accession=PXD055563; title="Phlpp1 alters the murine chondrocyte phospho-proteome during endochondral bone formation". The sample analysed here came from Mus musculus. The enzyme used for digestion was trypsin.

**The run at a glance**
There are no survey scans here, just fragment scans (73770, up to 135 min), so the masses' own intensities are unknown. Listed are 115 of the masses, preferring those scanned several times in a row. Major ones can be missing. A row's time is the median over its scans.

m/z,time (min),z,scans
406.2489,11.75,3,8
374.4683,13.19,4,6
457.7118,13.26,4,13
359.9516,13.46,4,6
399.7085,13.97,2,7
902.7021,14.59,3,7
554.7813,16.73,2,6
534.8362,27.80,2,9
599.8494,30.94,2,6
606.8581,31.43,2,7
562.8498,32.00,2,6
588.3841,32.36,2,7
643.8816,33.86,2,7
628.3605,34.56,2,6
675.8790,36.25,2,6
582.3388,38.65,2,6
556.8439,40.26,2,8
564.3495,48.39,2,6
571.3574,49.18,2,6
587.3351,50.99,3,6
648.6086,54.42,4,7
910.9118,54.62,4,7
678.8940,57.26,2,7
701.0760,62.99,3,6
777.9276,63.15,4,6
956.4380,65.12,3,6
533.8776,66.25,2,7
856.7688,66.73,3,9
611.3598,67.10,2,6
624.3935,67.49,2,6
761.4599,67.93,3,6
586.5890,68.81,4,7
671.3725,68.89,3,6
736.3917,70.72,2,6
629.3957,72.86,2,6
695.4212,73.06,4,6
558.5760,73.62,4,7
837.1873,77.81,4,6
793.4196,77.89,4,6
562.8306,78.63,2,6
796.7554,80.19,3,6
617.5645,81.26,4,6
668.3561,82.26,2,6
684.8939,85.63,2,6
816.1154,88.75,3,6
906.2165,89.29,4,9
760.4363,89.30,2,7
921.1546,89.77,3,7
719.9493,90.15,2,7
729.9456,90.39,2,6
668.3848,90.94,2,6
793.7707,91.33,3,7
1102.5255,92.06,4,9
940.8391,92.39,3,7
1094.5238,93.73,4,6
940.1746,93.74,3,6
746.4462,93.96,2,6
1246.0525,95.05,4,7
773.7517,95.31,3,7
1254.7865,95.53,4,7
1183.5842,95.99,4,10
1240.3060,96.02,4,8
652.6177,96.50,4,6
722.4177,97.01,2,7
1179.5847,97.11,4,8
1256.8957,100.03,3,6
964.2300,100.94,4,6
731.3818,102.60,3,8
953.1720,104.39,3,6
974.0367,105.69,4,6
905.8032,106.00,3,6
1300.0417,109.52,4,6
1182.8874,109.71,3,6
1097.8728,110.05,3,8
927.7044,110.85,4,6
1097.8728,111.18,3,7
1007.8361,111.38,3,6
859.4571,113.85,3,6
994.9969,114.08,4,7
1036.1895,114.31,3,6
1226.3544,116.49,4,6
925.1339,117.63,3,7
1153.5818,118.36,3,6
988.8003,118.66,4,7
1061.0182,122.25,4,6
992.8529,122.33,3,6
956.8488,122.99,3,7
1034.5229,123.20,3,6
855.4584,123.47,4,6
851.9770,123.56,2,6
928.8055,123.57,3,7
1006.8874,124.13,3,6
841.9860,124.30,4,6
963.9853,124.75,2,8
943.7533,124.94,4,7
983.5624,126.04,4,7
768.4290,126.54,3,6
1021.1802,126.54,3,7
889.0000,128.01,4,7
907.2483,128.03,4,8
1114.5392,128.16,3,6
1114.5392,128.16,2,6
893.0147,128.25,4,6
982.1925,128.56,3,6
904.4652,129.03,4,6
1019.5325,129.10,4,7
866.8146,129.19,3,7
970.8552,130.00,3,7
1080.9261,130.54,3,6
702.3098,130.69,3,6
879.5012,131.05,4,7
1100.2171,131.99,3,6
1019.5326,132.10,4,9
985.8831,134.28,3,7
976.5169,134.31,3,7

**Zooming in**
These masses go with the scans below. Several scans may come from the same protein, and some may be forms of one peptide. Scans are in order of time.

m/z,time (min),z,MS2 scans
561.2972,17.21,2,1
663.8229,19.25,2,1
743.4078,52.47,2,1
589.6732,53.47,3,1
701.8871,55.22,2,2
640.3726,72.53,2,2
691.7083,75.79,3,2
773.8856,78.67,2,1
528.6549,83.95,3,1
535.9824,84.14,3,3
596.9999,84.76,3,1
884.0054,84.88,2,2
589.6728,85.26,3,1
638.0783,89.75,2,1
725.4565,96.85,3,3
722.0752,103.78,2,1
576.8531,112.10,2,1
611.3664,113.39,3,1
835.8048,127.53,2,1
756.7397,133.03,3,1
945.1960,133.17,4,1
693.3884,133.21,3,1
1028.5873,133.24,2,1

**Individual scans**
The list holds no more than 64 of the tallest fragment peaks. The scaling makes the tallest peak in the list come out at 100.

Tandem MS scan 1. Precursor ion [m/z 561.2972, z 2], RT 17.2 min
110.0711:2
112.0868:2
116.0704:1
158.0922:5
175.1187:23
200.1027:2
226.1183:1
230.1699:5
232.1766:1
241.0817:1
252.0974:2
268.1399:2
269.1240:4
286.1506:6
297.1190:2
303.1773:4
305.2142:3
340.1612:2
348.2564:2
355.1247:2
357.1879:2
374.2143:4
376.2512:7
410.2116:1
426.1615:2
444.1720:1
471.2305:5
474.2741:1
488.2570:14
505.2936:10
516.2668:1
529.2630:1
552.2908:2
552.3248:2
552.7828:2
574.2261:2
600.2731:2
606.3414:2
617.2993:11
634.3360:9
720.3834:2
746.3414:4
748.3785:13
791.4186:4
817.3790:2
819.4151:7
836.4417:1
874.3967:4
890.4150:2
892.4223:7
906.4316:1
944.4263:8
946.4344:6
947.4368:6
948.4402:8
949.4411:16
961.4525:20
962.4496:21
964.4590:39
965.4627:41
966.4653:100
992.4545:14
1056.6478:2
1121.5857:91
Call: [+304.2071]-AEENAQR
Posterior probability: 99%
Fragment matches:
ion	m/z
parent	1121.5857
y1	175.1187
y4	488.2570
b4	748.3785
y5	617.2993
b2	505.2936
b3	634.3360
b5	819.4151
b1	376.2512
y2-NH3	286.1506
y4-NH3	471.2305
y1-NH3	158.0922
y6	746.3414
y3	374.2143
a5	791.4186
y2	303.1773
tag ion	305.2142
parent-NH3 2+	552.7828
immonium R-NH3	112.0868
y3-NH3	357.1879
a3	606.3414
a1	348.2564
a4	720.3834
y5-NH3	600.2731
parent-H2O 2+	552.2908
int. EENA	444.1720

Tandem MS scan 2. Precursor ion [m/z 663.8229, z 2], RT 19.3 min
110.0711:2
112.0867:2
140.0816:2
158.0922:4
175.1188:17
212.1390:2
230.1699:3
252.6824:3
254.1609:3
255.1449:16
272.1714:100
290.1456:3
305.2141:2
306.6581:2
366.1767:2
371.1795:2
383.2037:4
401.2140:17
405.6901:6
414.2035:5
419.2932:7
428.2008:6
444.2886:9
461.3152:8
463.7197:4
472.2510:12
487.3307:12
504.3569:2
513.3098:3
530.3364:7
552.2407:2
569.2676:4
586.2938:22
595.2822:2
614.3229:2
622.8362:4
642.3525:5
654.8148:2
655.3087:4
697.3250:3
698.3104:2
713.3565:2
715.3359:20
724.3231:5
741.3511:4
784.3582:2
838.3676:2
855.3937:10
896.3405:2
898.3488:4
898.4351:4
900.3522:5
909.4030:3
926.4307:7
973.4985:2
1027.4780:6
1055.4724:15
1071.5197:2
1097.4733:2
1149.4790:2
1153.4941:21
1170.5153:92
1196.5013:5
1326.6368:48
Call: [+304.2071]-RC[+47.9847]ENAEPR
Posterior probability: 90%
Fragment matches:
ion	m/z
y2	272.1714
parent	1326.6368
y5	586.2938
y6	715.3359
y3	401.2140
y1	175.1188
y2-NH3	255.1449
b6	1055.4724
y4	472.2510
b4	855.3937
b1	461.3152
b5	926.4307
a6	1027.4780
b4 2+	428.2008
b3-NH3	724.3231
a5	898.4351
y5-NH3	569.2676
parent-NH3 2+	655.3087
y1-NH3	158.0922
b5 2+	463.7197
b3	741.3511
y3-H2O	383.2037
y6-H2O	697.3250
b5-NH3	909.4030
y2-H2O	254.1609
b4-NH3	838.3676
y6-NH3	698.3104
tag ion	305.2141
parent-H2O 2+	654.8148
b2-NH3	595.2822
immonium R-NH3	112.0867
a3	713.3565

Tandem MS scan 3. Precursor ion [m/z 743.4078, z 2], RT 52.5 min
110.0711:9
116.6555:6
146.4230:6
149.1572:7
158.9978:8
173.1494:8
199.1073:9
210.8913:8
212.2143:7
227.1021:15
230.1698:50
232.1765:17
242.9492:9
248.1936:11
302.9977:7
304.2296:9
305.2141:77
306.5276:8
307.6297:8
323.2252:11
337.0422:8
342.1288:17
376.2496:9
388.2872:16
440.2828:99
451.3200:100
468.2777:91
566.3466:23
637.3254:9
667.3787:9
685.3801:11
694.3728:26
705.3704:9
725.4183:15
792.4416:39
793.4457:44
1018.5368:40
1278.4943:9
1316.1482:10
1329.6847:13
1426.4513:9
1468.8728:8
Call: unknown

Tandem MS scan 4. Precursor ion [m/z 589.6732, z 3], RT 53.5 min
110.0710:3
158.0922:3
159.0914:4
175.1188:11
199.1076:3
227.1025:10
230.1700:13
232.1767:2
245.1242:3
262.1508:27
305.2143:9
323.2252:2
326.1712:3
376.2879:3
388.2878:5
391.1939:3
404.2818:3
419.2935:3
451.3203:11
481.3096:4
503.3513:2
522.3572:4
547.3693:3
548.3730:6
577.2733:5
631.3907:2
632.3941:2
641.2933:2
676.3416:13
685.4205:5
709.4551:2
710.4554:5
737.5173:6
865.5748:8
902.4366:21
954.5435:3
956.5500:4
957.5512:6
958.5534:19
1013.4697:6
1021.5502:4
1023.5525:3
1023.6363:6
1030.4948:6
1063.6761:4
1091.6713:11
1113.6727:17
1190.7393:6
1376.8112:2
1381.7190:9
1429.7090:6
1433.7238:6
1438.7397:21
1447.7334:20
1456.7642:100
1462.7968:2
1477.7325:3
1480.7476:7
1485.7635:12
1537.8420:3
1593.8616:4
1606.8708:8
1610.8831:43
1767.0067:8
Call: [+304.2071]-K[+304.2071]QPEVWESR
Posterior probability: 99%
Fragment matches:
ion	m/z
y2	262.1508
y7	902.4366
y5	676.3416
y1	175.1188
b4	1091.6713
tag ion	305.2143
b2	865.5748
parent	1767.0067
b5	1190.7393
y8	1030.4948
y8-NH3	1013.4697
b1	737.5173
y4	577.2733
immonium W	159.0914
a4	1063.6761
y2-NH3	245.1242
y1-NH3	158.0922
int. PEV	326.1712
y3	391.1939
b6	1376.8112
int. PEVWE	641.2933

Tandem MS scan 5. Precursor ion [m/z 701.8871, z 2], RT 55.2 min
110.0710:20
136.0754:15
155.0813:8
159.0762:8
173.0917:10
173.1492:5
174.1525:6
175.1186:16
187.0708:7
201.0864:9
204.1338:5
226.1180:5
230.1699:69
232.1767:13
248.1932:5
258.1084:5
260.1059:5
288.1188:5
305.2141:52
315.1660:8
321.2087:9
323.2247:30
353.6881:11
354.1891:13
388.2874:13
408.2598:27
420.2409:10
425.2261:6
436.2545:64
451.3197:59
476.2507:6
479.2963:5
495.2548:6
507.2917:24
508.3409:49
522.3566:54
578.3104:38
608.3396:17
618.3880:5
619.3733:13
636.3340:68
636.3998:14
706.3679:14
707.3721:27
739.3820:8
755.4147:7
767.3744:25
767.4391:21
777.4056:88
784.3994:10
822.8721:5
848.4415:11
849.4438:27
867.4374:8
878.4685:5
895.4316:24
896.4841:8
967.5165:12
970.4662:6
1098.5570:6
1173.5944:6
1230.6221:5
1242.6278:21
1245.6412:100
Call: [+304.2071]-MAEMQGK[+304.2071]
Posterior probability: 99%
Fragment matches:
ion	m/z
b3	636.3340
b1	436.2545
y1	451.3197
tag ion	305.2141
y2	508.3409
a1	408.2598
b4	767.3744
b2	507.2917
b5	895.4316
y4	767.4391
a3	608.3396
y3	636.3998
y3-NH3	619.3733
y6	967.5165
y5	896.4841
a4	739.3820
a5	867.4374
a2	479.2963
y5-H2O	878.4685
y3-H2O	618.3880

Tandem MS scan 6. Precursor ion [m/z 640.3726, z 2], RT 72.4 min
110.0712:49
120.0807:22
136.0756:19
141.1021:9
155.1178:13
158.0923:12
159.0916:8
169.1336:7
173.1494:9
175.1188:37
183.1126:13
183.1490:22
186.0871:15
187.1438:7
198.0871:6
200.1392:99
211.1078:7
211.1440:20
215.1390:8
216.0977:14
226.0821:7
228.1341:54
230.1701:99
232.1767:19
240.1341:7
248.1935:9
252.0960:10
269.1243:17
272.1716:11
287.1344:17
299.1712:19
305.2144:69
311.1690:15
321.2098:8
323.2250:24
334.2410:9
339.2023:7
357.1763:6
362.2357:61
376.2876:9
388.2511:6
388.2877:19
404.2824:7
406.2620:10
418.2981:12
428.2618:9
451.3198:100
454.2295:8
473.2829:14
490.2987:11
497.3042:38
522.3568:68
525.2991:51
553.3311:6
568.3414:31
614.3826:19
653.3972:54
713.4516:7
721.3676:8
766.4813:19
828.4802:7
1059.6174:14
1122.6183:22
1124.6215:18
Call: NIANTLMAK[+304.2071]
Posterior probability: 99%
Fragment matches:
ion	m/z
y1	451.3198
a2	200.1392
tag ion	305.2144
y2	522.3568
y3	653.3972
b2	228.1341
y4	766.4813
b3	299.1712
int. ANT-H2O	269.1243
int. ANT	287.1344
b2-NH3	211.1078

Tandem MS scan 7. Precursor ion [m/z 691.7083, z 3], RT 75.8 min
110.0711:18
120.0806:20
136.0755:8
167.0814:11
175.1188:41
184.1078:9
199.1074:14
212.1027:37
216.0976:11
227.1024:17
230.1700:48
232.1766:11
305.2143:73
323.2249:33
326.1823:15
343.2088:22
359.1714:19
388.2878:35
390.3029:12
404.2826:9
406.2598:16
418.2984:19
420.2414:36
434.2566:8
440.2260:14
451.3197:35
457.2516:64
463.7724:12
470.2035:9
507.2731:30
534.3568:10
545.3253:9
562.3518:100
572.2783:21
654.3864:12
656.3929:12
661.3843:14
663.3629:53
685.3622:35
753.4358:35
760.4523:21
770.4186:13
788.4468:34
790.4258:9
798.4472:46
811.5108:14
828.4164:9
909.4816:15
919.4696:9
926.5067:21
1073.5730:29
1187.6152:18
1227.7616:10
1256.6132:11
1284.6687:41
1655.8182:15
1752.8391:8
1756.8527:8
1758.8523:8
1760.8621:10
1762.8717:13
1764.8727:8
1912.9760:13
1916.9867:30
Call: [+304.2071]-IGADEEIDDFK[+304.2071]GR
Posterior probability: 90%
Fragment matches:
ion	m/z
tag ion	305.2143
y1	175.1188
immonium F	120.0806
b1	418.2984
y4 2+	406.2598
y12	1655.8182
y4	811.5108
b4	661.3843
a1	390.3029
y5 2+	463.7724
b6	919.4696
y12 2+	828.4164
b5	790.4258

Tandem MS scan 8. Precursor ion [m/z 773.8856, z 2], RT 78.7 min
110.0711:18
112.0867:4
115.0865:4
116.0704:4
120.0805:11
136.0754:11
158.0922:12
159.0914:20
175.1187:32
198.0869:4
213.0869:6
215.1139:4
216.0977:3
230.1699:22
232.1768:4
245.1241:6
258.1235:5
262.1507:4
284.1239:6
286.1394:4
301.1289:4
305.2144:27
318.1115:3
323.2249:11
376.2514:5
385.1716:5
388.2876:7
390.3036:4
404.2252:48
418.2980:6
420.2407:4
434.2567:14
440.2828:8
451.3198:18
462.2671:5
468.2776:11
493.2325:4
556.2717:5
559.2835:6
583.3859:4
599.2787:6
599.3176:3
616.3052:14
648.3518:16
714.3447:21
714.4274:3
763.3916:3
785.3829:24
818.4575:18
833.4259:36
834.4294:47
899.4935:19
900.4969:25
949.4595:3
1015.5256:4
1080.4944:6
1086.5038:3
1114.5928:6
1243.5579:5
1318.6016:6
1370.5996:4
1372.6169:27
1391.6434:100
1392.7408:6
Call: [+304.2071]-YMDAWNTVSR
Posterior probability: 99%
Fragment matches:
ion	m/z
y7	833.4259
y1	175.1187
tag ion	305.2144
b4	785.3829
b3	714.3447
immonium W	159.0914
y1-NH3	158.0922
b1	468.2776
immonium Y	136.0754
a1	440.2828
y2-NH3	245.1241
y5-NH3	559.2835
y4	462.2671
immonium R-NH3	112.0867
y2	262.1507
int. MDA	318.1115
b2	599.3176

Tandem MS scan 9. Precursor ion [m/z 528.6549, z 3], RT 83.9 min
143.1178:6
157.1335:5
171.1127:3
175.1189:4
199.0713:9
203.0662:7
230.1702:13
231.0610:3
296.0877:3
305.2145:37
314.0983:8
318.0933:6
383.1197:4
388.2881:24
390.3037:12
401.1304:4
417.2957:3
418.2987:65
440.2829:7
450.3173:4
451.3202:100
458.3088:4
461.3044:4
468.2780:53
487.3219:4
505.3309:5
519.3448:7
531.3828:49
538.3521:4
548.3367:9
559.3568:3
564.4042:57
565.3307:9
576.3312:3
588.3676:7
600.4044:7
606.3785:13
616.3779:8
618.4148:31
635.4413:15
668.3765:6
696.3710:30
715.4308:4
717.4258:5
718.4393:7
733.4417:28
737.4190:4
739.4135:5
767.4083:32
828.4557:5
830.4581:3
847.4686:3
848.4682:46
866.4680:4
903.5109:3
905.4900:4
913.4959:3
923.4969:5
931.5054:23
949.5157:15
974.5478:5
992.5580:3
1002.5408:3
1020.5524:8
Call: [+304.2071]-ILSDDTALK[+304.2071]
Posterior probability: 99%
Fragment matches:
ion	m/z
y1	451.3202
b1	418.2987
y2	564.4042
b2	531.3828
b5	848.4682
tag ion	305.2145
b3	618.4148
b4	733.4417
b6-H2O	931.5054
b6	949.5157
y3	635.4413
a1	390.3037
b7	1020.5524
b3-H2O	600.4044
int. SD	203.0662
int. SDD	318.0933
b4-H2O	715.4308
b7-H2O	1002.5408
b5-H2O	830.4581
a7	992.5580
int. DD	231.0610

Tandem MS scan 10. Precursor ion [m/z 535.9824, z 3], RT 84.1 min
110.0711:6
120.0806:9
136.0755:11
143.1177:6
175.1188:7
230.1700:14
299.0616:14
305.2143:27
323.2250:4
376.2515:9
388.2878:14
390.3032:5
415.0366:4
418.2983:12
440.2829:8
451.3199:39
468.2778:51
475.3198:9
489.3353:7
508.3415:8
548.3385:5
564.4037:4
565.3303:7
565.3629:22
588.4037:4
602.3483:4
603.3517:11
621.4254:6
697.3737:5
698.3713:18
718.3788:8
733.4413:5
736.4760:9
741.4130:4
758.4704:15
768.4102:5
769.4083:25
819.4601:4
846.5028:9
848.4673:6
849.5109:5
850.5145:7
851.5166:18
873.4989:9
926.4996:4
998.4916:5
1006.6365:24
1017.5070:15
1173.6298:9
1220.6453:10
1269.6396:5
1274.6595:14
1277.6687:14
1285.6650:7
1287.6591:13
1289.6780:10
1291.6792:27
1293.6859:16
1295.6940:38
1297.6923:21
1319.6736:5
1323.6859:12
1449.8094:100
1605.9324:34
Call: no peptide assigned

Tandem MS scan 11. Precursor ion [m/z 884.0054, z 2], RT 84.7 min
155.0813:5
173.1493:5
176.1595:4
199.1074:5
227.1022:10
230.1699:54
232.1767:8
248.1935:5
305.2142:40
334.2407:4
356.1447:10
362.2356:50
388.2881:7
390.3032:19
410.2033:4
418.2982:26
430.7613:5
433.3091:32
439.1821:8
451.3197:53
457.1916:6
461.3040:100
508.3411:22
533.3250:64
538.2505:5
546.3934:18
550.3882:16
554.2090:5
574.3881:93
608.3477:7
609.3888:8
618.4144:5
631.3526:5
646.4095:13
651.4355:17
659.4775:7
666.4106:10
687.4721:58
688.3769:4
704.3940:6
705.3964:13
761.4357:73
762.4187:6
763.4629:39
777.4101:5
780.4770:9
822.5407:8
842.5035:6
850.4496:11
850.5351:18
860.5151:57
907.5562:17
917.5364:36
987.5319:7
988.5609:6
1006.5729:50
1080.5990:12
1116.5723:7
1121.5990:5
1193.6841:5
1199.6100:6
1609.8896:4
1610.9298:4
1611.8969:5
Call: [+304.2071]-IDIDPEETVK[+304.2071]
Posterior probability: 99%
Fragment matches:
ion	m/z
b4	761.4357
b2	533.3250
y1	451.3197
y6	1006.5729
tag ion	305.2142
y1-H2O	433.3091
b1	418.2982
a1	390.3032
y3	651.4355
y2	550.3882
b3	646.4095
int. PEE	356.1447
y4	780.4770
b6	987.5319
b7	1116.5723
y6-H2O	988.5609
int. PEET	457.1916
b8-H2O	1199.6100
y7	1121.5990
a3	618.4144

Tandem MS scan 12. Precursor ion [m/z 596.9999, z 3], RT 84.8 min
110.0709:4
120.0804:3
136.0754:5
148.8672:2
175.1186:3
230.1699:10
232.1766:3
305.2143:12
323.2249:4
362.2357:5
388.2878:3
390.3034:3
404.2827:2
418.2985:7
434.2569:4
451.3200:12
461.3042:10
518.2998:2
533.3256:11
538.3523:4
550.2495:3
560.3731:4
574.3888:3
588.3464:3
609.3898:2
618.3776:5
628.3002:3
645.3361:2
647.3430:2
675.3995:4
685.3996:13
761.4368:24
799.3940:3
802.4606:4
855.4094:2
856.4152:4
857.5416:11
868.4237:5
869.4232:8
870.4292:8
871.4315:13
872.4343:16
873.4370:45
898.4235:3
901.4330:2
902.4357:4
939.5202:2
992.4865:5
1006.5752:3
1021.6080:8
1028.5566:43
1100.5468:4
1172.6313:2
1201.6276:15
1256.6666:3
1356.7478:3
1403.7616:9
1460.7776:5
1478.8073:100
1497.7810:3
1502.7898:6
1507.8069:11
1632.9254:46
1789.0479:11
Compared with scan 11, the neutral mass is about 21.98 Da heavier. The peaks in common include that scan's b1, b2, b4 and y1. Moved by the same mass: that scan's y4 to 802.4606, y6 to 1028.5566.
Call: [+304.2071]-IDIDPEETVK[+304.2071] + a sodium ion in place of a proton (+21.982 Da) (site open)
Posterior probability: 90%
Fragment matches:
ion	m/z
y6	1028.5566
b4	761.4368
y1	451.3200
tag ion	305.2143
b2	533.3256
b1	418.2985
y4	802.4606
y8	1256.6666
a1	390.3034

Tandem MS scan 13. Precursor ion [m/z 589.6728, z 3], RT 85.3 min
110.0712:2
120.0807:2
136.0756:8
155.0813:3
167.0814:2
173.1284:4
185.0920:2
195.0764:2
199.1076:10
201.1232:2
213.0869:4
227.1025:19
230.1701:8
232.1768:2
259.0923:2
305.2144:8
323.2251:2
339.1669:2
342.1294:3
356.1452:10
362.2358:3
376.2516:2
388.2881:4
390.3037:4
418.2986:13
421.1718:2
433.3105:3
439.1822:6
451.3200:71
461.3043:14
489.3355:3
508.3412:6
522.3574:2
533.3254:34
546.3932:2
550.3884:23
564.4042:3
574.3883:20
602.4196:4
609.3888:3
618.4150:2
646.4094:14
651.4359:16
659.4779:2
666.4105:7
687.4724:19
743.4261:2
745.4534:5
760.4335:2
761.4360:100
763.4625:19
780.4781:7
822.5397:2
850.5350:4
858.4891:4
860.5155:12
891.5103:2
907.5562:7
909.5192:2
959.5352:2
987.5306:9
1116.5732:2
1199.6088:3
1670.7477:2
The same neutral mass as scan 11, in a different charge state. The peaks in common include scan 11's b3, b4, b6, b7, y1, y2, y3 and y4.
Call: [+304.2071]-IDIDPEETVK[+304.2071]
Posterior probability: 99%
Fragment matches:
ion	m/z
b4	761.4360
y1	451.3200
b2	533.3254
y2	550.3884
int. PE	227.1025
y3	651.4359
b3	646.4094
b1	418.2986
int. PE-CO	199.1076
int. PEE	356.1452
b6	987.5306
tag ion	305.2144
y4	780.4781
b5	858.4891
int. DP	213.0869
int. TV-CO	173.1284
a1	390.3037
y1-H2O	433.3105
int. DPE	342.1294
b8-H2O	1199.6088
y5-H2O	891.5103
int. DP-CO	185.0920
a3	618.4150
int. EE	259.0923
y5	909.5192
b4-H2O	743.4261
int. TV	201.1232
a6	959.5352
b7	1116.5732

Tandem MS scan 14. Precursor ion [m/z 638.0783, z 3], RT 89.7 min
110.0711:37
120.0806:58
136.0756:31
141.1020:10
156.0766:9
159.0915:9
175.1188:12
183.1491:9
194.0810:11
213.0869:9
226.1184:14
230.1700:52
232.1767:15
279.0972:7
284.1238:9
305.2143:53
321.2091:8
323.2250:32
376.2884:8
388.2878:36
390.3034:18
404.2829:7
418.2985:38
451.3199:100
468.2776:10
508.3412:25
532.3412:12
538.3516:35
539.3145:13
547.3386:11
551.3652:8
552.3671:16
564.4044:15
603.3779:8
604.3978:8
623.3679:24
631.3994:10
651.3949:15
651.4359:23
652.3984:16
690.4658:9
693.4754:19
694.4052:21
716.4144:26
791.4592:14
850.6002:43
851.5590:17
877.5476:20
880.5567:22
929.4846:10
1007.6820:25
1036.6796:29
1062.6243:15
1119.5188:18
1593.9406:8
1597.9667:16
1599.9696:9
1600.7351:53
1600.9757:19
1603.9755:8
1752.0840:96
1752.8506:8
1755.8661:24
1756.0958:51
Call: [+304.2071]-LK[+304.2071]WPQLSK[+304.2071]
Posterior probability: 99%
Fragment matches:
ion	m/z
y1	451.3199
tag ion	305.2143
b2	850.6002
b1	418.2985
y2	538.3516
b3	1036.6796
y3	651.4359
a1	390.3034
y6	1062.6243
b5 2+	631.3994
immonium W	159.0915

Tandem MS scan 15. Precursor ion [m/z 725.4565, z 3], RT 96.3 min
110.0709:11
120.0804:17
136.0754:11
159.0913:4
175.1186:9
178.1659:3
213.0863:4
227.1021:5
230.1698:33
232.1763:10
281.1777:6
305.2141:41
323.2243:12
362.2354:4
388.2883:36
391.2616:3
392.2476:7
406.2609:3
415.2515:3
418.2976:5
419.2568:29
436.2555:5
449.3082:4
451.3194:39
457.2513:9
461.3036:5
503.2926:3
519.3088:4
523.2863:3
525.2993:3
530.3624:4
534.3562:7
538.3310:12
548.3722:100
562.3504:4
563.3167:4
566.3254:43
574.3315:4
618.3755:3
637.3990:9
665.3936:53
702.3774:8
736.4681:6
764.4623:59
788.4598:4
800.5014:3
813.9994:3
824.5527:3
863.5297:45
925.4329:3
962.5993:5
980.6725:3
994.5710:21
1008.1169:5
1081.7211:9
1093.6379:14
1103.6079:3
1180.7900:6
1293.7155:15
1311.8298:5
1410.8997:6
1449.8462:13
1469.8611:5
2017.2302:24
Call: [+304.2071]-NFVVVMVTK[+304.2071]PK[+304.2071]
Posterior probability: 99%
Fragment matches:
ion	m/z
y2	548.3722
b4	764.4623
b3	665.3936
b5	863.5297
b2	566.3254
tag ion	305.2141
y1	451.3194
b1	419.2568
b6	994.5710
immonium F	120.0804
b7	1093.6379
a2	538.3310
y4	1081.7211
a3	637.3990
int. TK[+304.2071]	534.3562
a4	736.4681
y5	1180.7900
y7	1410.8997
y6	1311.8298
y2-H2O	530.3624
a1	391.2616
b9 2+	813.9994
y3	980.6725

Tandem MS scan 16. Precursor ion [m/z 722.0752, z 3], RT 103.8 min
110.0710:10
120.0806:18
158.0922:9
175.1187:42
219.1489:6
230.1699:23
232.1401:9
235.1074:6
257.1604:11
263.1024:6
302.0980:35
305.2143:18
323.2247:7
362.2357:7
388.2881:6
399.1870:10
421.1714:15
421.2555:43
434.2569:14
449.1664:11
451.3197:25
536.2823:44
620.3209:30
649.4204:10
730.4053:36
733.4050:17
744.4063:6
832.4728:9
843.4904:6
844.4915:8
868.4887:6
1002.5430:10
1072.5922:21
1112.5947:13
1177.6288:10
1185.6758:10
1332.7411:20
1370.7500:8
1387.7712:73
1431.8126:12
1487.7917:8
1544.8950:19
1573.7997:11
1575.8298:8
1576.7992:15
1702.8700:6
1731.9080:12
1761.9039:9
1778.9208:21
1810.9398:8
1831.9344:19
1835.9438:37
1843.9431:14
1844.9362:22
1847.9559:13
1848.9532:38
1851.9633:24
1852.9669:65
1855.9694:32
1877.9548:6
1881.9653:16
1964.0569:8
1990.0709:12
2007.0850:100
Call: unidentified

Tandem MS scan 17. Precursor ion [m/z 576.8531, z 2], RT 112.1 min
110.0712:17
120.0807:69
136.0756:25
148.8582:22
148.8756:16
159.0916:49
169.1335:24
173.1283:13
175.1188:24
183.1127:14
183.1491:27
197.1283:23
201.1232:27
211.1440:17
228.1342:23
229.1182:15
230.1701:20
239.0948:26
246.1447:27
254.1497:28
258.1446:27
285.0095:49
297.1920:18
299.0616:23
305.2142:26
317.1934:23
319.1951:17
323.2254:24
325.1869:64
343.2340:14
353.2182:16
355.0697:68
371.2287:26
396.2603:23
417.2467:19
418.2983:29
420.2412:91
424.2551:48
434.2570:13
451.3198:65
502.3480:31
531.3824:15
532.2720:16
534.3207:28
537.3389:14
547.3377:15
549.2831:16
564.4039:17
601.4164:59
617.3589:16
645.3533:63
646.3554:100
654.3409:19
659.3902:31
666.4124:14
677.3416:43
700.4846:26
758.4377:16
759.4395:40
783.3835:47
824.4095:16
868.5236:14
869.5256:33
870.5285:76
Call: no peptide assigned

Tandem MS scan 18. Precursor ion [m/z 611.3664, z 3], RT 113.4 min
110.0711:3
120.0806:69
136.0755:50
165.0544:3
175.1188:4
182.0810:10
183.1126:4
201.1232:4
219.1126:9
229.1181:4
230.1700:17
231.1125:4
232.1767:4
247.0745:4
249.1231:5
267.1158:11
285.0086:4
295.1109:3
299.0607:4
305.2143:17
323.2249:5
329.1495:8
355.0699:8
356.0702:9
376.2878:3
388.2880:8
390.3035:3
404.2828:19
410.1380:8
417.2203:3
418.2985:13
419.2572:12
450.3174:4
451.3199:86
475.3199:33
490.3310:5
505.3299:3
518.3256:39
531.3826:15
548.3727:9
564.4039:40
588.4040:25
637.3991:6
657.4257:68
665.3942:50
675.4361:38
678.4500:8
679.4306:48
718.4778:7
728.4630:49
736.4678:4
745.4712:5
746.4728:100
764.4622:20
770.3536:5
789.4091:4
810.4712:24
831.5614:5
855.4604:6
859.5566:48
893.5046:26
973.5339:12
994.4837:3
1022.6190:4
Call: [+304.2071]-VAISAIYMDLK[+304.2071]
Posterior probability: 99%
Fragment matches:
ion	m/z
b5	746.4728
y1	451.3199
b4-H2O	657.4257
immonium Y	136.0755
b5-H2O	728.4630
y3	679.4306
b6	859.5566
y2	564.4039
b4	675.4361
b2	475.3199
b3	588.4040
y4	810.4712
b1	404.2828
tag ion	305.2143
y5	973.5339
int. YM-CO	267.1158
int. YMD	410.1380
a5	718.4778
a6	831.5614
int. DL	229.1181
b7	1022.6190
int. MD	247.0745
int. IS	201.1232
int. IS-H2O	183.1126
a1	376.2878
int. YM	295.1109

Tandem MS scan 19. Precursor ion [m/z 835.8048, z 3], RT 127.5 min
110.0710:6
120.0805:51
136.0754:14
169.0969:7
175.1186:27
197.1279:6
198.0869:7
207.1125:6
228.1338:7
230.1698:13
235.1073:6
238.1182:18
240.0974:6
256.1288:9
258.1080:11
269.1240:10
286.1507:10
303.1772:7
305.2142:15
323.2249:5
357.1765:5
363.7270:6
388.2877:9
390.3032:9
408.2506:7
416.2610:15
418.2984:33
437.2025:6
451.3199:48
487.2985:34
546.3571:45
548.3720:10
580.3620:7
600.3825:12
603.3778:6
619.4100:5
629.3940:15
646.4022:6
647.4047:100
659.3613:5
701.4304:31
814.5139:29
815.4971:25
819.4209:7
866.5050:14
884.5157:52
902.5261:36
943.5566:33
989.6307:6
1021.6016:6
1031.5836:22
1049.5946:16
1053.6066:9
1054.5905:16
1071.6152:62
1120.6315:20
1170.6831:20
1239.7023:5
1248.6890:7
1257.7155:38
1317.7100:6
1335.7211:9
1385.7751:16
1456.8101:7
Call: [+304.2071]-LQTPASFAQSVQELTIALQR
Posterior probability: 99%
Fragment matches:
ion	m/z
b3	647.4047
y9	1071.6152
b6-H2O	884.5157
immonium F	120.0805
b2	546.3571
y11	1257.7155
b6	902.5261
y4	487.2985
b1	418.2984
y8	943.5566
y6	701.4304
y7	814.5139
y1	175.1186
b5	815.4971
b7-H2O	1031.5836
y10	1170.6831
b8	1120.6315
int. PAS-H2O	238.1182
y12	1385.7751
y9-NH3	1054.5905
b7	1049.5946
tag ion	305.2142
b3-H2O	629.3940
y3	416.2610
y5	600.3825
int. QE	258.1080
y2-NH3	286.1507
y9-H2O	1053.6066
int. PAS	256.1288
b10	1335.7211
a1	390.3032
y2	303.1772
b9	1248.6890
int. PA	169.0969
y13	1456.8101
int. VQ	228.1338
int. QE-H2O	240.0974
a7	1021.6016
int. SF-CO	207.1125
int. SF	235.1073
b10-H2O	1317.7100
a3	619.4100
y11-H2O	1239.7023
int. VQE	357.1765

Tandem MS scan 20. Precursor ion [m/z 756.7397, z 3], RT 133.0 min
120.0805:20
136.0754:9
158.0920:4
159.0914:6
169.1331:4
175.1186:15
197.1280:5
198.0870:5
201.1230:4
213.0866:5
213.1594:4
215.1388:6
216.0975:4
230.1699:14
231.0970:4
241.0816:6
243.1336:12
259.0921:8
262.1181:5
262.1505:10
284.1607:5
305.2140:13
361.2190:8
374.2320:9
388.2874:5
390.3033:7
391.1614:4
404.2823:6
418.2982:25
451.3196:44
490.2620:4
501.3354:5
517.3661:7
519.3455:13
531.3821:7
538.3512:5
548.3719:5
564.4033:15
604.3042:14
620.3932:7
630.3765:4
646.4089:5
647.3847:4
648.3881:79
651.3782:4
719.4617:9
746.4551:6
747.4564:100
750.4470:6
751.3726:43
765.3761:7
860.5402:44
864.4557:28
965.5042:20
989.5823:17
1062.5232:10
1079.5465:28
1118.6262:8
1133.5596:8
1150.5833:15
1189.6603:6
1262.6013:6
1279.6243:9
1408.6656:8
Call: [+304.2071]-LTEVLEEANTLFNEVSR
Posterior probability: 99%
Fragment matches:
ion	m/z
b4	747.4564
b3	648.3881
b5	860.5402
y6	751.3726
y7	864.4557
y9	1079.5465
b1	418.2982
immonium F	120.0805
y8	965.5042
b6	989.5823
y10	1150.5833
y1	175.1186
y5	604.3042
tag ion	305.2140
b2	519.3455
int. LE	243.1336
y9-NH3	1062.5232
y2	262.1505
a4	719.4617
y11	1279.6243
y10-NH3	1133.5596
int. EE	259.0921
y3	361.2190
b7	1118.6262
y12	1408.6656
a1	390.3033
a3	620.3932
int. TL	215.1388
int. EE-H2O	241.0816
b8	1189.6603
y11-NH3	1262.6013
int. TL-H2O	197.1280
int. TE-H2O	213.0866
b2-H2O	501.3354
int. NT-H2O	198.0870
int. FN	262.1181
int. FNE	391.1614
int. VL	213.1594
b3-H2O	630.3765
y4	490.2620
int. TE	231.0970
int. NT	216.0975
y1-NH3	158.0920

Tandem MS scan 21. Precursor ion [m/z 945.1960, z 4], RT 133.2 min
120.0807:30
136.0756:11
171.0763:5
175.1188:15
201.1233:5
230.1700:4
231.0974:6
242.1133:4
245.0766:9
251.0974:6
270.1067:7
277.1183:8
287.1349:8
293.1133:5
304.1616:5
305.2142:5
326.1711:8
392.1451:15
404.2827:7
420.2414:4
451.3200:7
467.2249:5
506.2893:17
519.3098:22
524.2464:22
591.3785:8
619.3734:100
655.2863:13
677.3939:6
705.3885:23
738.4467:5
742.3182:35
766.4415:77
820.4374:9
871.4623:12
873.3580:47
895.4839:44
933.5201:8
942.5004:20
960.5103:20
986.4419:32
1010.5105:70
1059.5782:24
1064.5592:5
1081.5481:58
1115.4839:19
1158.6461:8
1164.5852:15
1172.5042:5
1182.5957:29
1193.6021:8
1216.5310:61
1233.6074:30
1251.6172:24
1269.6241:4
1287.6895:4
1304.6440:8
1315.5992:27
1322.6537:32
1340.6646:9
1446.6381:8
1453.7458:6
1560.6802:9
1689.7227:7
Call: [+304.2071]-SNLFEDATSALVTGQSYENMVTEIMSMGYER
Posterior probability: 99%
Fragment matches:
ion	m/z
b3	619.3734
b4	766.4415
b6	1010.5105
y10	1216.5310
b7	1081.5481
y7	873.3580
b5	895.4839
y6	742.3182
y8	986.4419
b10-H2O	1322.6537
immonium F	120.0807
b8	1182.5957
y11	1315.5992
b9-H2O	1251.6172
y4	524.2464
y9	1115.4839
b2	506.2893
y1	175.1188
int. FED	392.1451
b8-H2O	1164.5852
y5	655.2863
immonium Y	136.0756
y13	1560.6802
int. ED	245.0766
b10	1340.6646
a3	591.3785
int. FE	277.1183
y12	1446.6381
y2-NH3	287.1349
y14	1689.7227
int. TE	231.0974
b11	1453.7458
int. VT	201.1233
y3	467.2249
int. YE	293.1133
tag ion	305.2142
y2	304.1616
a4	738.4467
b9	1269.6241

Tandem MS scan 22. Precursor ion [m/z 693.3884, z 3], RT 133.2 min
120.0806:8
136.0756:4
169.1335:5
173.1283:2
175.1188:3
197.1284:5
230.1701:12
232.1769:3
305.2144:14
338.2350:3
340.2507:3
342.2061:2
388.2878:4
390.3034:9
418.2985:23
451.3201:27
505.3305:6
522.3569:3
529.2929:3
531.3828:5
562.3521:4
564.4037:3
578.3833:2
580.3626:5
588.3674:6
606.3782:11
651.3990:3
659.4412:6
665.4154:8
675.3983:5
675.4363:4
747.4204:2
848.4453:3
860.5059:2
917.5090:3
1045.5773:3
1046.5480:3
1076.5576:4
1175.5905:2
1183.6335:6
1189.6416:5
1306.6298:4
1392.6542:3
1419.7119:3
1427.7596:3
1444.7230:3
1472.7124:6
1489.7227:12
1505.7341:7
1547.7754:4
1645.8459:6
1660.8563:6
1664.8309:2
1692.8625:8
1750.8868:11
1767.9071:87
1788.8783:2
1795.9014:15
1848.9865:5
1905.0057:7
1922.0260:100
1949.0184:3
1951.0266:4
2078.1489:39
Call: [+304.2071]-LIQLMEEIMAEK[+304.2071] and a sodium ion in place of a proton (+21.982 Da), position not fixed by the fragments
Posterior probability: 90%
Fragment matches:
ion	m/z
parent	2078.1489
y1	451.3201
b1	418.2985
tag ion	305.2144
a1	390.3034
b3	659.4412
b7	1183.6335
y11	1660.8563
b2	531.3828
y2	580.3626
y10	1547.7754
y2-H2O	562.3521
y8	1306.6298
y6	1046.5480
y3	651.3990
y9	1419.7119
b9	1427.7596
y7	1175.5905

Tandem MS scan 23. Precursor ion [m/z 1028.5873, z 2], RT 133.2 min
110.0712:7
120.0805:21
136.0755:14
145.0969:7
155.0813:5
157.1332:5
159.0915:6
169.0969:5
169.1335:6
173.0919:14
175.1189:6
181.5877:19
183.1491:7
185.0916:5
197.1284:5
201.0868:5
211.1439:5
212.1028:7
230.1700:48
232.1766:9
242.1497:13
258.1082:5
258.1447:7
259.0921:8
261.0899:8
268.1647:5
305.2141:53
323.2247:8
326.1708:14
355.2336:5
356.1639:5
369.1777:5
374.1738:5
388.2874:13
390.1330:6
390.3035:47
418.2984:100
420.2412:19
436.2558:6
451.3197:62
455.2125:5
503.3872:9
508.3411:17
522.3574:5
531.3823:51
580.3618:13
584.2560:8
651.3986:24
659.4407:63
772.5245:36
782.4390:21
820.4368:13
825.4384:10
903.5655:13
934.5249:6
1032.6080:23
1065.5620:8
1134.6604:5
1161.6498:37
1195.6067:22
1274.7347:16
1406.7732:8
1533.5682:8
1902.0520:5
Against scan 22, this peptide measures about 21.98 Da lighter. Shared peaks include scan 22's b1, b2, b3, y1, y2 and y3. Moved by the same mass: that scan's b7 to 1161.6498.
Call: [+304.2071]-LIQLMEEIMAEK[+304.2071]
Posterior probability: 99%
Fragment matches:
ion	m/z
b1	418.2984
b3	659.4407
y1	451.3197
tag ion	305.2141
b2	531.3823
a1	390.3035
b7	1161.6498
b4	772.5245
y3	651.3986
b6	1032.6080
y4	782.4390
b8	1274.7347
int. AE-CO	173.0919
int. IQ	242.1497
b5	903.5655
y2	580.3618
a2	503.3872
int. EE	259.0921
int. ME	261.0899
int. MEE	390.1330
int. LME-H2O	356.1639
int. AE	201.0868
int. LME	374.1738
int. IQL	355.2336

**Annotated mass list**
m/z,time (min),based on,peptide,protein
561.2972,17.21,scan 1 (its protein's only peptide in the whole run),[+304.2071]-AEENAQR,Smyd5 (rests on one peptide)
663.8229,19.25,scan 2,[+304.2071]-RC[+47.9847]ENAEPR,Prpf6
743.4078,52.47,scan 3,unassigned,-
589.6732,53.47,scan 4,[+304.2071]-K[+304.2071]QPEVWESR,Sun2
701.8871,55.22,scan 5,[+304.2071]-MAEMQGK[+304.2071],Sun2
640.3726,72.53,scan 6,NIANTLMAK[+304.2071],Prpf6
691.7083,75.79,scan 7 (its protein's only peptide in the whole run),[+304.2071]-IGADEEIDDFK[+304.2071]GR,Ppil4 (rests on one peptide)
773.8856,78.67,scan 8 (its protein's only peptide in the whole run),[+304.2071]-YMDAWNTVSR,Timm13 (rests on one peptide)
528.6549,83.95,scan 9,[+304.2071]-ILSDDTALK[+304.2071],Rad23b
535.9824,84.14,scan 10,unassigned,-
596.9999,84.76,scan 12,"[+304.2071]-IDIDPEETVK[+304.2071], carrying a sodium ion in place of a proton (+21.982 Da) at an undetermined site",Rad23b
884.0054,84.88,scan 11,[+304.2071]-IDIDPEETVK[+304.2071],Rad23b
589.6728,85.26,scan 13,[+304.2071]-IDIDPEETVK[+304.2071],Rad23b
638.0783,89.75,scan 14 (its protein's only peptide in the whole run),[+304.2071]-LK[+304.2071]WPQLSK[+304.2071],Scpep1 (rests on one peptide)
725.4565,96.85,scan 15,[+304.2071]-NFVVVMVTK[+304.2071]PK[+304.2071],Rad23b
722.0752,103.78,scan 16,unassigned,-
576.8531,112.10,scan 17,unassigned,-
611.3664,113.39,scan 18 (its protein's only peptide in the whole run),[+304.2071]-VAISAIYMDLK[+304.2071],Prune1 (rests on one peptide)
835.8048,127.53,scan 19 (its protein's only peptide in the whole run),[+304.2071]-LQTPASFAQSVQELTIALQR,Rc3h1 (rests on one peptide)
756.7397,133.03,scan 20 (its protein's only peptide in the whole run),[+304.2071]-LTEVLEEANTLFNEVSR,Nsmce4a (rests on one peptide)
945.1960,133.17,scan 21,[+304.2071]-SNLFEDATSALVTGQSYENMVTEIMSMGYER,Rad23b
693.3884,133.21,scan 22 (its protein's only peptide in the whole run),[+304.2071]-LIQLMEEIMAEK[+304.2071] with a sodium ion in place of a proton (+21.982 Da); the site is not settled,Ddx17 (rests on one peptide)
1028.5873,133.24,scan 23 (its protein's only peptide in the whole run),[+304.2071]-LIQLMEEIMAEK[+304.2071],Ddx17 (rests on one peptide)

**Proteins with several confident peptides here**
- Scans 2 and 6: 2 peptides of Pre-mRNA-processing factor 6 (Prpf6, Q91YR7). These scans cover residues 794-802 and 900-907 of its 941 residues.
- Scans 4 and 5: 2 peptides of SUN domain-containing protein 2 (Sun2, Q8BJS4). These scans cover residues 270-278 and 510-516 of its 731 residues.
- Scans 9, 11, 12, 13, 15 and 21: 4 peptides of UV excision repair protein RAD23 homolog B (Rad23b, P54728). These scans cover residues 15-24, 52-60, 68-78 and 174-204 of its 416 residues.